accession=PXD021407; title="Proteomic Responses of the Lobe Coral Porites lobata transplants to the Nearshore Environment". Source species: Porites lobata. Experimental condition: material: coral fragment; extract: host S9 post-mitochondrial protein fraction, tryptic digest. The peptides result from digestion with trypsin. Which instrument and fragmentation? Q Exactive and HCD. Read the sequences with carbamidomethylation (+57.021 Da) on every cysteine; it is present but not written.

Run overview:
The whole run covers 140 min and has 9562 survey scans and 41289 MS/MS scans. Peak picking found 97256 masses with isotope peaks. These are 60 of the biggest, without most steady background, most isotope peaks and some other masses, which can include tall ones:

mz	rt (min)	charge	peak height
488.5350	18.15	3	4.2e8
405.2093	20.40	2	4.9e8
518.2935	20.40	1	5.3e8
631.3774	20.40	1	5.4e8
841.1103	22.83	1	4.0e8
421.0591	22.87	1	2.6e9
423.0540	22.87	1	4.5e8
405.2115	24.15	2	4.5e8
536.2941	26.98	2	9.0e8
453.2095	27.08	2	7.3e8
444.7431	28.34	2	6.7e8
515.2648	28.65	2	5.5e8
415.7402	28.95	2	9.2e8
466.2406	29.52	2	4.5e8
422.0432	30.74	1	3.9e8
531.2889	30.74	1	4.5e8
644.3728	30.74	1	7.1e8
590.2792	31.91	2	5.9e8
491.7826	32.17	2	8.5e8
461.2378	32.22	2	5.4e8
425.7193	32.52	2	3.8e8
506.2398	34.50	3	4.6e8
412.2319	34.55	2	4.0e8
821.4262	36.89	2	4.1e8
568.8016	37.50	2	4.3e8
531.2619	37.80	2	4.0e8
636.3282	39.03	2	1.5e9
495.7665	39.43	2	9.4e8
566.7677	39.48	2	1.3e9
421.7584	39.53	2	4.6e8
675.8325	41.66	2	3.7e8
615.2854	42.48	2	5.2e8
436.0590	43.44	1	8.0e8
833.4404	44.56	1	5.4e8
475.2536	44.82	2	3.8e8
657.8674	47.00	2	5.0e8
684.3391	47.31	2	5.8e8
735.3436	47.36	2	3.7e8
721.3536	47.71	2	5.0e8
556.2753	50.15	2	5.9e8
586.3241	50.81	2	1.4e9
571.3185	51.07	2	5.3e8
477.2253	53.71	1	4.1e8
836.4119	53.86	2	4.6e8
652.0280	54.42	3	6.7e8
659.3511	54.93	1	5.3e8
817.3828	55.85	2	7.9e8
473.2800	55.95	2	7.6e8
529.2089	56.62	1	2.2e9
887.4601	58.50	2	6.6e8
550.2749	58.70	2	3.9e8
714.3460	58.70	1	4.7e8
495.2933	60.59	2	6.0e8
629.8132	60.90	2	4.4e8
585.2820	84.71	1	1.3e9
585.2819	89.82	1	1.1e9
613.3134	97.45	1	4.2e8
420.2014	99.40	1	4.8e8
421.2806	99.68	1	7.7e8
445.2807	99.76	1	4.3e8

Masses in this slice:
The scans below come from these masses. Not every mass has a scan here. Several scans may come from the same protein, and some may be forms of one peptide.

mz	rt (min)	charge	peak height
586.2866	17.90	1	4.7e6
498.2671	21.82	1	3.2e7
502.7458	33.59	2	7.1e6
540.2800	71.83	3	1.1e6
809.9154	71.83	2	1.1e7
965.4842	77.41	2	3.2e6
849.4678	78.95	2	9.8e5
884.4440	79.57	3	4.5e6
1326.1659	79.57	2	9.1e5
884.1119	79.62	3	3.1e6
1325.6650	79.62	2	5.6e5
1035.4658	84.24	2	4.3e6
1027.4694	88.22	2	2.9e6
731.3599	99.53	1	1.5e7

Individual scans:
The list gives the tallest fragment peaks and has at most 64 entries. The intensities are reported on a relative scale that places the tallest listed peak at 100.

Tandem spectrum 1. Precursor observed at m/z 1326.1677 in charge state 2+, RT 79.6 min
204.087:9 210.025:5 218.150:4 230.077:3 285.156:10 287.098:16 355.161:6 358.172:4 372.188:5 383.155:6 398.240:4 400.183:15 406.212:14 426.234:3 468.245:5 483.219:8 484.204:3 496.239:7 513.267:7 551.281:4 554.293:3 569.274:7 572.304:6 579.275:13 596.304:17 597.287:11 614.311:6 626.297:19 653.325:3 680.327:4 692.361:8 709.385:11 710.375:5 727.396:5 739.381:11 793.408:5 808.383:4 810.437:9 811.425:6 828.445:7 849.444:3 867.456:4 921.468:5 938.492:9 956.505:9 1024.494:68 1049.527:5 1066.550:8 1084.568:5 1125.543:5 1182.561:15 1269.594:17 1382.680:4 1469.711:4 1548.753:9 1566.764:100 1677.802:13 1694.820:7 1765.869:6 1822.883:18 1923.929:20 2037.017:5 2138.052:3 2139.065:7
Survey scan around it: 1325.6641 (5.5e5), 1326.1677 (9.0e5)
First choice: DNGLLTLTGAQPSLSGTPGMLGYGMAK selected as M+1 (very strong, 99%)
From: Dihydropteridine reductase (PLOB_00025115, A0ABN8MTD1)
Annotation:
218.150: y2
406.212: y4
569.274: y5
626.297: y6
739.381: y7
1024.494: y10
1125.543: y11
1182.561: y12
1269.594: y13
1382.680: y14
1469.711: y15
1566.764: y16
1694.820: y17
1765.869: y18
1822.883: y19
1923.929: y20
2037.017: y21
2138.052: y22
230.077: b2
287.098: b3
400.183: b4
513.267: b5
614.311: b6
727.396: b7
828.445: b8
956.505: b10
1084.568: b11
1548.753: y16-H2O
1677.802: y17-NH3
383.155: b4-NH3
496.239: b5-NH3
596.304: b6-H2O
597.287: b6-NH3
709.385: b7-H2O
710.375: b7-NH3
810.437: b8-H2O
811.425: b8-NH3
867.456: b9-H2O
938.492: b10-H2O
1066.550: b11-H2O
372.188: a4
285.156: NGL internal
358.172: TGAQ internal
398.240: NGLL internal
426.234: QPSL internal
2139.065: y22 iso1

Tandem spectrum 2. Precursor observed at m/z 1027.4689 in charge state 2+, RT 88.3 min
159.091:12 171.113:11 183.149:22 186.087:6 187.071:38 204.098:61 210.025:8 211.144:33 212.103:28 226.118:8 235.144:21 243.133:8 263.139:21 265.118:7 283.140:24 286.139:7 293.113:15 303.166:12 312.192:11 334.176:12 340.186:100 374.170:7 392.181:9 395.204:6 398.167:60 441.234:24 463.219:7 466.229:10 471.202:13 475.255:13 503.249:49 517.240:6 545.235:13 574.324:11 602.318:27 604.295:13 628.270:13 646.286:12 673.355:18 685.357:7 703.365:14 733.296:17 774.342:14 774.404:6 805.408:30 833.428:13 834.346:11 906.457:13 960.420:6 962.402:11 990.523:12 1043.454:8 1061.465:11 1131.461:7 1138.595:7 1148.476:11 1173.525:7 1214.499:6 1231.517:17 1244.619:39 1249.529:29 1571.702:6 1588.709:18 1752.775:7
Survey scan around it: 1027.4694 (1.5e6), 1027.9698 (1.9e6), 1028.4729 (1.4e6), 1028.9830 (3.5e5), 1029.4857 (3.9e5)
First choice: GMPNADFTQWTPLEYVAN (very strong, 99%)
From: Dihydropteridine reductase (PLOB_00025115, A0ABN8MTD1)
Annotation:
204.098: y2
303.166: y3
466.229: y4
805.408: y7
906.457: y8
471.202: b5
733.296: b7
834.346: b8
962.402: b9
1148.476: b10
1249.529: b11
1588.709: b14
186.087: y2-H2O
187.071: y2-NH3
286.139: y3-NH3
1131.461: b10-NH3
1231.517: b11-H2O
283.140: PNA internal
312.192: TPL internal
334.176: YVA internal
340.186: PLE internal
374.170: EYV-H2O internal
392.181: EYV internal
398.167: PNAD internal
441.234: TPLE internal
463.219: EYVA internal
503.249: PLEY internal
517.240: TQWT internal
545.235: PNADF internal
602.318: PLEYV internal
646.286: PNADFT internal
673.355: PLEYVA internal
159.091: immonium W

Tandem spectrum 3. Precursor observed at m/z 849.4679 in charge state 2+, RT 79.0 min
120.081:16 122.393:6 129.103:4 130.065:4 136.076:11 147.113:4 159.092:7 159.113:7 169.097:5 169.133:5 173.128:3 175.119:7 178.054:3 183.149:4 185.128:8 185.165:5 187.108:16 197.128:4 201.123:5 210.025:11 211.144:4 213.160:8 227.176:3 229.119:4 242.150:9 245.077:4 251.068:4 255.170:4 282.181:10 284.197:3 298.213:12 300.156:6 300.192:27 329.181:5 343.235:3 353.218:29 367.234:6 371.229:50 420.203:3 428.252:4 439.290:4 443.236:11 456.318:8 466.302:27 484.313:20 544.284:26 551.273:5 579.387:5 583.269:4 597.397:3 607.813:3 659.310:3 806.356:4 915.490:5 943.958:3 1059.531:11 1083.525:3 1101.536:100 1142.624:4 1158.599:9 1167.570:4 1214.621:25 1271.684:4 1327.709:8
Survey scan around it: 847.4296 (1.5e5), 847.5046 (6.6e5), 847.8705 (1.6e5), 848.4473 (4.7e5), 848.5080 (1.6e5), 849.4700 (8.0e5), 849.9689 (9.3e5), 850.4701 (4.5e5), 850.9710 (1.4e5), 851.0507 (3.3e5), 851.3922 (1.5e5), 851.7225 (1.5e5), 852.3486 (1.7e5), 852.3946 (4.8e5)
First choice: SVLAILPMTLDTPGNR (very strong, 99%)
From: Dihydropteridine reductase (PLOB_00025115, A0ABN8MTD1)
Annotation:
175.119: y1
443.236: y4
544.284: y5
659.310: y6
1101.536: y10
551.273: y10 2+
1214.621: y11
607.813: y11 2+
1327.709: y12
187.108: b2
300.192: b3
371.229: b4
484.313: b5
597.397: b6
1083.525: y10-H2O
169.097: b2-H2O
282.181: b3-H2O
353.218: b4-H2O
466.302: b5-H2O
579.387: b6-H2O
159.113: a2
343.235: a4
456.318: a5
183.149: LP-CO internal
185.128: LA internal
185.165: VL-CO internal
201.123: LD-CO internal
211.144: LP internal
213.160: VL internal
227.176: IL internal
229.119: LD internal
284.197: VLA internal
298.213: LAI internal

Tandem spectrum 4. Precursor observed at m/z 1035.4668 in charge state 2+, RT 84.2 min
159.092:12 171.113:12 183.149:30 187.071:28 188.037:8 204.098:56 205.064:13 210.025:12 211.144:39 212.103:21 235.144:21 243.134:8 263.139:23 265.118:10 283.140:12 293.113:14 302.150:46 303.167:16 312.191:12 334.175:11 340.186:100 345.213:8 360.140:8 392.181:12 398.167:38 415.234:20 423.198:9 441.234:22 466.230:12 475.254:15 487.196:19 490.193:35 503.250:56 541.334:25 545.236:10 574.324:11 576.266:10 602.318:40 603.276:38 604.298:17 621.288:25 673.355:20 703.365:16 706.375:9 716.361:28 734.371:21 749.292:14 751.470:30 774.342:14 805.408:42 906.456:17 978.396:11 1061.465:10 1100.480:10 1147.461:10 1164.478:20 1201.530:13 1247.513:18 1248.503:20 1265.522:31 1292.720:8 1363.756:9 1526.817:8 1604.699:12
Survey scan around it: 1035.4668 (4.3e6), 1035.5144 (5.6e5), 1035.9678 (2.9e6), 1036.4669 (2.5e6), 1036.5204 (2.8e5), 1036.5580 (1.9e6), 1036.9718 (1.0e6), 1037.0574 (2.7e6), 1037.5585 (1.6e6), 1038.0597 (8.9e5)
Against scan 2, this peptide measures about 16.00 Da heavier. The peaks in common include that scan's y2, y3, y4, y7 and y8. Shifted by that mass: that scan's b5 to 487.196, b7 to 749.292, b9 to 978.396, b10 to 1164.478, b11 to 1265.522.
First choice: GM(ox)PNADFTQWTPLEYVAN (strong, 95%)
From: Dihydropteridine reductase (PLOB_00025115, A0ABN8MTD1)
Annotation:
204.098: y2
303.167: y3
466.230: y4
805.408: y7
906.456: y8
205.064: b2
487.196: b5
749.292: b7
978.396: b9
1164.478: b10
1265.522: b11
1604.699: b14
187.071: y2-NH3
423.198: b5-CH4SO
1100.480: b10-CH4SO
1147.461: b10-NH3
1201.530: b11-CH4SO
1247.513: b11-H2O
1248.503: b11-NH3
283.140: PNA internal
312.191: TPL internal
334.175: YVA internal
340.186: PLE internal
392.181: EYV internal
398.167: PNAD internal
441.234: TPLE internal
503.250: PLEY internal
545.236: PNADF internal
602.318: PLEYV internal
673.355: PLEYVA internal
159.092: immonium W

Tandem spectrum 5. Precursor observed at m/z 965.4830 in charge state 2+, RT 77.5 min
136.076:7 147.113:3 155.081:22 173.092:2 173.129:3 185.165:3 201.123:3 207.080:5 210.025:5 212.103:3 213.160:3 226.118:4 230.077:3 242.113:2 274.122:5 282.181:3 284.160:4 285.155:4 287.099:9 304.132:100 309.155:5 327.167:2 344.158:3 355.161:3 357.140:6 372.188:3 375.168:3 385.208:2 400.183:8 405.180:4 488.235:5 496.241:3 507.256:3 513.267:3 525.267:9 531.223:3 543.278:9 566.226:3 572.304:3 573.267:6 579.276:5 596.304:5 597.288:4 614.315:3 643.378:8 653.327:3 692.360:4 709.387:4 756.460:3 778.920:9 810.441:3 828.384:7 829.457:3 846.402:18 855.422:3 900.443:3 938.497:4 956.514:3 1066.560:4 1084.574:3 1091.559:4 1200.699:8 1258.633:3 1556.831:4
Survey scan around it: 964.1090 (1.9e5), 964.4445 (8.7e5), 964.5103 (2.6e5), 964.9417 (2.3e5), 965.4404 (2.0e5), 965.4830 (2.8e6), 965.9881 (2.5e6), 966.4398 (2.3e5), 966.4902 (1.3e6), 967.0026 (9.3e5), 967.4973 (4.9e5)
First choice: DNGLLTLTGAQPSLSGTPGM (very strong, 99%)
From: Dihydropteridine reductase (PLOB_00025115, A0ABN8MTD1)
Annotation:
207.080: y2
304.132: y3
405.180: y4
846.402: y9
230.077: b2
287.099: b3
400.183: b4
513.267: b5
614.315: b6
531.223: y6-H2O
496.241: b5-NH3
596.304: b6-H2O
597.288: b6-NH3
709.387: b7-H2O
810.441: b8-H2O
938.497: b10-H2O
1066.560: b11-H2O
372.188: a4
155.081: PG internal
173.129: SL-CO internal
201.123: SL internal
226.118: QP internal
285.155: NGL internal
385.208: PSLS internal
543.278: PSLSGT internal

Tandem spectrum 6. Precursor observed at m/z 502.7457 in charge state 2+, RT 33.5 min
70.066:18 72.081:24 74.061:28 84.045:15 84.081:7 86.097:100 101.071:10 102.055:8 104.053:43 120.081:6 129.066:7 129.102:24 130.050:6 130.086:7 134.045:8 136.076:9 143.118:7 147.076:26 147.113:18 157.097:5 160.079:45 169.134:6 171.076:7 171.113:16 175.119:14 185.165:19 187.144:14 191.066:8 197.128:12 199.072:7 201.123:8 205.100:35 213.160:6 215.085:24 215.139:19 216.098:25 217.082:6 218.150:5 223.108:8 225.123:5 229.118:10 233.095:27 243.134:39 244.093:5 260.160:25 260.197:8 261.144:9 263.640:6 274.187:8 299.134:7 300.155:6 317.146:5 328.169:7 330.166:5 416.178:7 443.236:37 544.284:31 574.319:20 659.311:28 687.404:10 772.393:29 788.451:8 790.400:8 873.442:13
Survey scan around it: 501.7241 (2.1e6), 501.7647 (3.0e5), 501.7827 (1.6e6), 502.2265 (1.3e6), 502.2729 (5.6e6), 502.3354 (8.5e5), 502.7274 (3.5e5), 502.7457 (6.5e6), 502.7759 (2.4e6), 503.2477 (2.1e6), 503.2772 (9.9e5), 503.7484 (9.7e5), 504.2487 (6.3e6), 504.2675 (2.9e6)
Relative to scan 3, the neutral mass is about 693.44 Da lighter. The peaks in common include scan 3's y1, y4 and y5.
First choice: MTLDTPGNR (very strong, 99%)
From: Dihydropteridine reductase (PLOB_00025115, A0ABN8MTD1)
Annotation:
175.119: y1
443.236: y4
544.284: y5
772.393: y7
873.442: y8
233.095: b2
659.311: b6
263.640: y5-H2O 2+
215.085: b2-H2O
328.169: b3-H2O
205.100: a2
187.144: TL-CO internal
197.128: TL-H2O internal
199.072: DT-H2O internal
201.123: LD-CO internal
215.139: TL internal
217.082: DT internal
229.118: LD internal
330.166: TLD internal
70.066: immonium P
74.061: immonium T
86.097: immonium L/I
104.053: immonium M

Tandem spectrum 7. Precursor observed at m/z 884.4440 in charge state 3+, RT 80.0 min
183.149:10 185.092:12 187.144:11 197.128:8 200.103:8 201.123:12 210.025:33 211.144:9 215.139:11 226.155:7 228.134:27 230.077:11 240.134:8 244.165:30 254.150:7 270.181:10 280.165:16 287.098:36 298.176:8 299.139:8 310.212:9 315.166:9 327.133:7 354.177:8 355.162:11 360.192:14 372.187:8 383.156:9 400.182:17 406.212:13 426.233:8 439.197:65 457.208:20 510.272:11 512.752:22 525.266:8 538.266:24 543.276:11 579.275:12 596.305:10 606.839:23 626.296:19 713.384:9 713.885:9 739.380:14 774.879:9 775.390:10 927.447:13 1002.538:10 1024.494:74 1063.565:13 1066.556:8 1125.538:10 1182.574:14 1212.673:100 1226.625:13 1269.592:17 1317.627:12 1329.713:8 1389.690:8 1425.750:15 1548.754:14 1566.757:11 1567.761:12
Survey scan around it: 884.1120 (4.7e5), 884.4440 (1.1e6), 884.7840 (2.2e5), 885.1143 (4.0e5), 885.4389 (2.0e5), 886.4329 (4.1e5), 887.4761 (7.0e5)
First choice: DNGLLTLTGAQPSLSGTPGMLGYGMAK selected as M+1 (strong, 85%); DNGLLTLTGAQ(deam)PSLSGTPGMLGYGMAK (very weak, 5%)
The 1 Da shift has two readings: isotope or deamidation.
From: Dihydropteridine reductase (PLOB_00025115, A0ABN8MTD1)
Annotation (first sequence):
406.212: y4
626.296: y6
739.380: y7
927.447: y9
1024.494: y10
512.752: y10 2+
1125.538: y11
1182.574: y12
1269.592: y13
1566.757: y16
230.077: b2
287.098: b3
400.182: b4
201.123: y2-NH3
1548.754: y16-H2O
774.879: y16-H2O 2+
383.156: b4-NH3
596.305: b6-H2O
1066.556: b11-H2O
372.187: a4
280.165: PSL-H2O internal
298.176: PSL internal
354.177: GAQP internal
426.233: QPSL internal
543.276: PSLSGT internal
1567.761: y16 iso1

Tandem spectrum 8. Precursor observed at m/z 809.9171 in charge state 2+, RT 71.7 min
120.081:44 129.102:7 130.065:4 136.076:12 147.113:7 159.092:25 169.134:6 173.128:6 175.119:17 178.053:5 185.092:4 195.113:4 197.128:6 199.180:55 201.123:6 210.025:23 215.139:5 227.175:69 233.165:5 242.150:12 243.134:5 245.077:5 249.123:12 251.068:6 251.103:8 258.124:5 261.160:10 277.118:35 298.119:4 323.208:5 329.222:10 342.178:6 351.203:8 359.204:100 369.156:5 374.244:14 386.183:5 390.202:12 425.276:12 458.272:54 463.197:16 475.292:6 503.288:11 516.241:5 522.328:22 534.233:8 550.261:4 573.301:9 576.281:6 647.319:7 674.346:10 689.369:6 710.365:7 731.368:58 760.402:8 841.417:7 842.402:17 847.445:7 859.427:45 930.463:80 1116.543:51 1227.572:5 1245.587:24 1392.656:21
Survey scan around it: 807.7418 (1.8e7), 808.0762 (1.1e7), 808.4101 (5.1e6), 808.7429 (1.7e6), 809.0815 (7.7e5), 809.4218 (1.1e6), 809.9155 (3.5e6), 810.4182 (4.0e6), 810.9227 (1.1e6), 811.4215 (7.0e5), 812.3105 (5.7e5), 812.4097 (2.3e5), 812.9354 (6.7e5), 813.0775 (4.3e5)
First choice: LLFEWAQGTDVPSR (very strong, 99%)
From: Dihydropteridine reductase (PLOB_00025115, A0ABN8MTD1)
Annotation:
175.119: y1
359.204: y3
458.272: y4
573.301: y5
674.346: y6
731.368: y7
859.427: y8
930.463: y9
1116.543: y10
1245.587: y11
1392.656: y12
227.175: b2
374.244: b3
503.288: b4
689.369: b5
760.402: b6
342.178: y3-NH3
841.417: y8-H2O
842.402: y8-NH3
550.261: y10-NH3 2+
1227.572: y11-H2O
199.180: a2
475.292: a4
169.134: VP-CO internal
185.092: PS internal
197.128: VP internal
233.165: LF-CO internal
249.123: FE-CO internal
258.124: WA internal
261.160: LF internal
277.118: FE internal
386.183: WAQ internal
390.202: LFE internal
463.197: FEW internal
534.233: FEWA internal
576.281: LFEW internal
120.081: immonium F
159.092: immonium W

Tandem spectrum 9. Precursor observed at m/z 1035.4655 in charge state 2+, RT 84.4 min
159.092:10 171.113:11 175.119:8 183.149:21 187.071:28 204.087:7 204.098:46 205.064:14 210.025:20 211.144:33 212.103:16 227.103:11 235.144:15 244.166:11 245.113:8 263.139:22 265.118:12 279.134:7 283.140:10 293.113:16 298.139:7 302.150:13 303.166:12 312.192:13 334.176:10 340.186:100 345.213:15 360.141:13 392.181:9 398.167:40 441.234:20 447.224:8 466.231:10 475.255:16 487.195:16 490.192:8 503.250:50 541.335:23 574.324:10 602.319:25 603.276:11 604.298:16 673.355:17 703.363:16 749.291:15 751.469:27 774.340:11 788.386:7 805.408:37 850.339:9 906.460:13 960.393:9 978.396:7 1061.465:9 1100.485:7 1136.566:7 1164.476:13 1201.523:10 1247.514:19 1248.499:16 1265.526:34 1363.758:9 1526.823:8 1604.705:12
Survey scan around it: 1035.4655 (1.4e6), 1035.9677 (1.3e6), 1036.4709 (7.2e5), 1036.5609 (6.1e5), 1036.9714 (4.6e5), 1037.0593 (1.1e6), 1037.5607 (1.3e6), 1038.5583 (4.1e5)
Same precursor as scan 4 and at about the same time. Shared peaks include scan 4's b10, b11, b14, y2, y3, y4, y7 and y8.
First choice: GM(ox)PNADFTQWTPLEYVAN (strong, 95%); GMP(ox)NADFTQWTPLEYVAN (very weak, 5%)
The doubt is over which residue is modified.
From: Dihydropteridine reductase (PLOB_00025115, A0ABN8MTD1)
Annotation (first sequence):
204.098: y2
303.166: y3
466.231: y4
805.408: y7
906.460: y8
205.064: b2
487.195: b5
749.291: b7
850.339: b8
978.396: b9
1164.476: b10
1265.526: b11
1604.705: b14
187.071: y2-NH3
788.386: y7-NH3
960.393: b9-H2O
1100.485: b10-CH4SO
1201.523: b11-CH4SO
1247.514: b11-H2O
1248.499: b11-NH3
283.140: PNA internal
312.192: TPL internal
334.176: YVA internal
340.186: PLE internal
392.181: EYV internal
398.167: PNAD internal
441.234: TPLE internal
503.250: PLEY internal
602.319: PLEYV internal
673.355: PLEYVA internal
159.092: immonium W

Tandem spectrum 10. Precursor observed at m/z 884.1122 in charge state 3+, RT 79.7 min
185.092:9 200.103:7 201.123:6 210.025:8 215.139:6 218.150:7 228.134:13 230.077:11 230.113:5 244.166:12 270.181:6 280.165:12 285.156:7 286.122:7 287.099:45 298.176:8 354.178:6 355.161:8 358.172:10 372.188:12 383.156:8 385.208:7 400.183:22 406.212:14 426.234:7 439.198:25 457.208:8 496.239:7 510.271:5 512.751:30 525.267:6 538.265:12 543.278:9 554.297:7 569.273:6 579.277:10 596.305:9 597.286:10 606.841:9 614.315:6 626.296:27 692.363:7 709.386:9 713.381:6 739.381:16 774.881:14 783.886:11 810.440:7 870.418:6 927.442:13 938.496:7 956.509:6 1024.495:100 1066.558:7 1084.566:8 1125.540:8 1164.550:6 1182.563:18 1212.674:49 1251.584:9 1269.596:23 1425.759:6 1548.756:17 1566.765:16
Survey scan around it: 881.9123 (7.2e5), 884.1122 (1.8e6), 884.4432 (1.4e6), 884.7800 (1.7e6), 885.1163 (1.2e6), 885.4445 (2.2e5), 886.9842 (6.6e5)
Compared with scan 5, this peptide measures about 720.36 Da heavier. Shared peaks include that scan's b2, b3, b4 and b6. Shifted by that mass: that scan's y2 to 927.442 (y9 here), y3 to 1024.495 (y10 here), y4 to 1125.540 (y11 here), y9 to 1566.765 (y16 here).
First choice: DNGLLTLTGAQPSLSGTPGMLGYGMAK (very strong, 99%)
From: Dihydropteridine reductase (PLOB_00025115, A0ABN8MTD1)
Annotation:
218.150: y2
406.212: y4
569.273: y5
626.296: y6
739.381: y7
870.418: y8
927.442: y9
1024.495: y10
512.751: y10 2+
1125.540: y11
1182.563: y12
1269.596: y13
1566.765: y16
783.886: y16 2+
230.077: b2
287.099: b3
400.183: b4
614.315: b6
956.509: b10
1084.566: b11
201.123: y2-NH3
1164.550: y12-H2O
1251.584: y13-H2O
1548.756: y16-H2O
774.881: y16-H2O 2+
383.156: b4-NH3
496.239: b5-NH3
596.305: b6-H2O
597.286: b6-NH3
709.386: b7-H2O
810.440: b8-H2O
938.496: b10-H2O
1066.558: b11-H2O
372.188: a4
185.092: PS internal
200.103: AQ internal
215.139: LT internal
230.113: TGA internal
280.165: PSL-H2O internal
285.156: NGL internal
286.122: PGM internal
298.176: PSL internal
354.178: GAQP internal
358.172: TGAQ internal
385.208: PSLS internal
426.234: QPSL internal
543.278: PSLSGT internal

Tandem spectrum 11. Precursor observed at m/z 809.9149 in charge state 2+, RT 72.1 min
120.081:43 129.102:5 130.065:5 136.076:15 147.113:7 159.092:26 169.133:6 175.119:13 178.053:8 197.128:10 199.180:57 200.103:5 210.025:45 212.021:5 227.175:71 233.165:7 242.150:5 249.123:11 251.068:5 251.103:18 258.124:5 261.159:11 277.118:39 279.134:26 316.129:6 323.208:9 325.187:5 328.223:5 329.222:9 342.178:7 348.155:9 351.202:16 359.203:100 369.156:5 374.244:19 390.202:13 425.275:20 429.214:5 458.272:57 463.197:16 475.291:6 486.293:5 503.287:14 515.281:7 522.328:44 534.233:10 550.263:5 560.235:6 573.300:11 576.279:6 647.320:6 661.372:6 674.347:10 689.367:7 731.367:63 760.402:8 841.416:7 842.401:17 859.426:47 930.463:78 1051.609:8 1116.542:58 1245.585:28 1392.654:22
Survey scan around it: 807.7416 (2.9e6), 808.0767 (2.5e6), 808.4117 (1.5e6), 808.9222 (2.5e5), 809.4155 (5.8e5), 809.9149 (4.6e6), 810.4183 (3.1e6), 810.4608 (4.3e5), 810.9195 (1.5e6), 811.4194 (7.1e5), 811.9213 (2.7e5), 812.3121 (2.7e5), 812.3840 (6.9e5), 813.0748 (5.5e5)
The same precursor as scan 8 and at about the same time. Shared peaks include that scan's y5, y6, y7, y8, y9, y10, y11 and y12.
First choice: LLFEWAQGTDVPSR (very strong, 99%)
From: Dihydropteridine reductase (PLOB_00025115, A0ABN8MTD1)
Annotation:
175.119: y1
359.203: y3
458.272: y4
573.300: y5
674.347: y6
731.367: y7
859.426: y8
930.463: y9
1116.542: y10
1245.585: y11
1392.654: y12
227.175: b2
374.244: b3
503.287: b4
689.367: b5
760.402: b6
342.178: y3-NH3
841.416: y8-H2O
842.401: y8-NH3
550.263: y10-NH3 2+
199.180: a2
475.291: a4
661.372: a5
169.133: VP-CO internal
197.128: VP internal
200.103: AQ internal
233.165: LF-CO internal
249.123: FE-CO internal
258.124: WA internal
261.159: LF internal
277.118: FE internal
316.129: EW internal
390.202: LFE internal
463.197: FEW internal
534.233: FEWA internal
576.279: LFEW internal
120.081: immonium F
159.092: immonium W

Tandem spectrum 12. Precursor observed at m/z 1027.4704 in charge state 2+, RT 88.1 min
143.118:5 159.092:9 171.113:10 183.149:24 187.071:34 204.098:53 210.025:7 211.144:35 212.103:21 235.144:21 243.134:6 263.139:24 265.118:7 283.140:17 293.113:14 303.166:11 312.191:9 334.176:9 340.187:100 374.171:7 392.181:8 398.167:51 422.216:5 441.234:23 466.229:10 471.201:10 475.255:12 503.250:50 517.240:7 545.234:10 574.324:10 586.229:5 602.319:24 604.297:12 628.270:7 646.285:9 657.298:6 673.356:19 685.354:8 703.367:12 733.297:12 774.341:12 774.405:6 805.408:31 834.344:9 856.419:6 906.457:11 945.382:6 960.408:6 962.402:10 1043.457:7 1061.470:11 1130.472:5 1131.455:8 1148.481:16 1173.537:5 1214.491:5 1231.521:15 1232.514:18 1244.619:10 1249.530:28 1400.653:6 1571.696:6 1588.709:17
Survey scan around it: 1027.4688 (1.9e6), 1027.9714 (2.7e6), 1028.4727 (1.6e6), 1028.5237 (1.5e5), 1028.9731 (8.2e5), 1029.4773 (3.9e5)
The same precursor as scan 2 and at about the same time. The peaks in common include scan 2's b10, b11, b14, y2, y3, y4, y7 and y8.
First choice: GMPNADFTQWTPLEYVAN (very strong, 99%)
From: Dihydropteridine reductase (PLOB_00025115, A0ABN8MTD1)
Annotation:
204.098: y2
303.166: y3
466.229: y4
805.408: y7
906.457: y8
471.201: b5
586.229: b6
733.297: b7
834.344: b8
962.402: b9
1148.481: b10
1249.530: b11
1588.709: b14
187.071: y2-NH3
945.382: b9-NH3
1130.472: b10-H2O
1131.455: b10-NH3
1231.521: b11-H2O
1232.514: b11-NH3
283.140: PNA internal
312.191: TPL internal
334.176: YVA internal
340.187: PLE internal
374.171: EYV-H2O internal
392.181: EYV internal
398.167: PNAD internal
441.234: TPLE internal
503.250: PLEY internal
517.240: TQWT internal
545.234: PNADF internal
602.319: PLEYV internal
646.285: PNADFT internal
673.356: PLEYVA internal
159.092: immonium W

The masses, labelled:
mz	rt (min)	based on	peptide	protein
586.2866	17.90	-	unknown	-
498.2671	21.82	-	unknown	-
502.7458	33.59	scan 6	MTLDTPGNR	Dihydropteridine reductase (A0ABN8MTD1)
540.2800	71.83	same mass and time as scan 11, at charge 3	LLFEWAQGTDVPSR	Dihydropteridine reductase (A0ABN8MTD1)
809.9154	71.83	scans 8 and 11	LLFEWAQGTDVPSR	Dihydropteridine reductase (A0ABN8MTD1)
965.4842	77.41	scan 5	DNGLLTLTGAQPSLSGTPGM	Dihydropteridine reductase (A0ABN8MTD1)
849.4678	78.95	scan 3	SVLAILPMTLDTPGNR	Dihydropteridine reductase (A0ABN8MTD1)
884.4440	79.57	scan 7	DNGLLTLTGAQPSLSGTPGMLGYGMAK selected as M+1	Dihydropteridine reductase (A0ABN8MTD1)
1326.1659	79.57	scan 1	DNGLLTLTGAQPSLSGTPGMLGYGMAK selected as M+1	Dihydropteridine reductase (A0ABN8MTD1)
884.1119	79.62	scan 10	DNGLLTLTGAQPSLSGTPGMLGYGMAK	Dihydropteridine reductase (A0ABN8MTD1)
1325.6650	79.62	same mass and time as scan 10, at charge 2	DNGLLTLTGAQPSLSGTPGMLGYGMAK	Dihydropteridine reductase (A0ABN8MTD1)
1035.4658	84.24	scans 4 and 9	GM(ox)PNADFTQWTPLEYVAN	Dihydropteridine reductase (A0ABN8MTD1)
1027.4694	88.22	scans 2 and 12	GMPNADFTQWTPLEYVAN	Dihydropteridine reductase (A0ABN8MTD1)
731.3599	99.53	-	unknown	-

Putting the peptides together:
- Scans 1, 2, 3, 4, 5, 6, 7, 8, 9, 10, 11 and 12: 6 peptides of Dihydropteridine reductase (PLOB_00025115, A0ABN8MTD1). These scans cover residues 121-147, 169-184 and 186-217 of its 240 residues.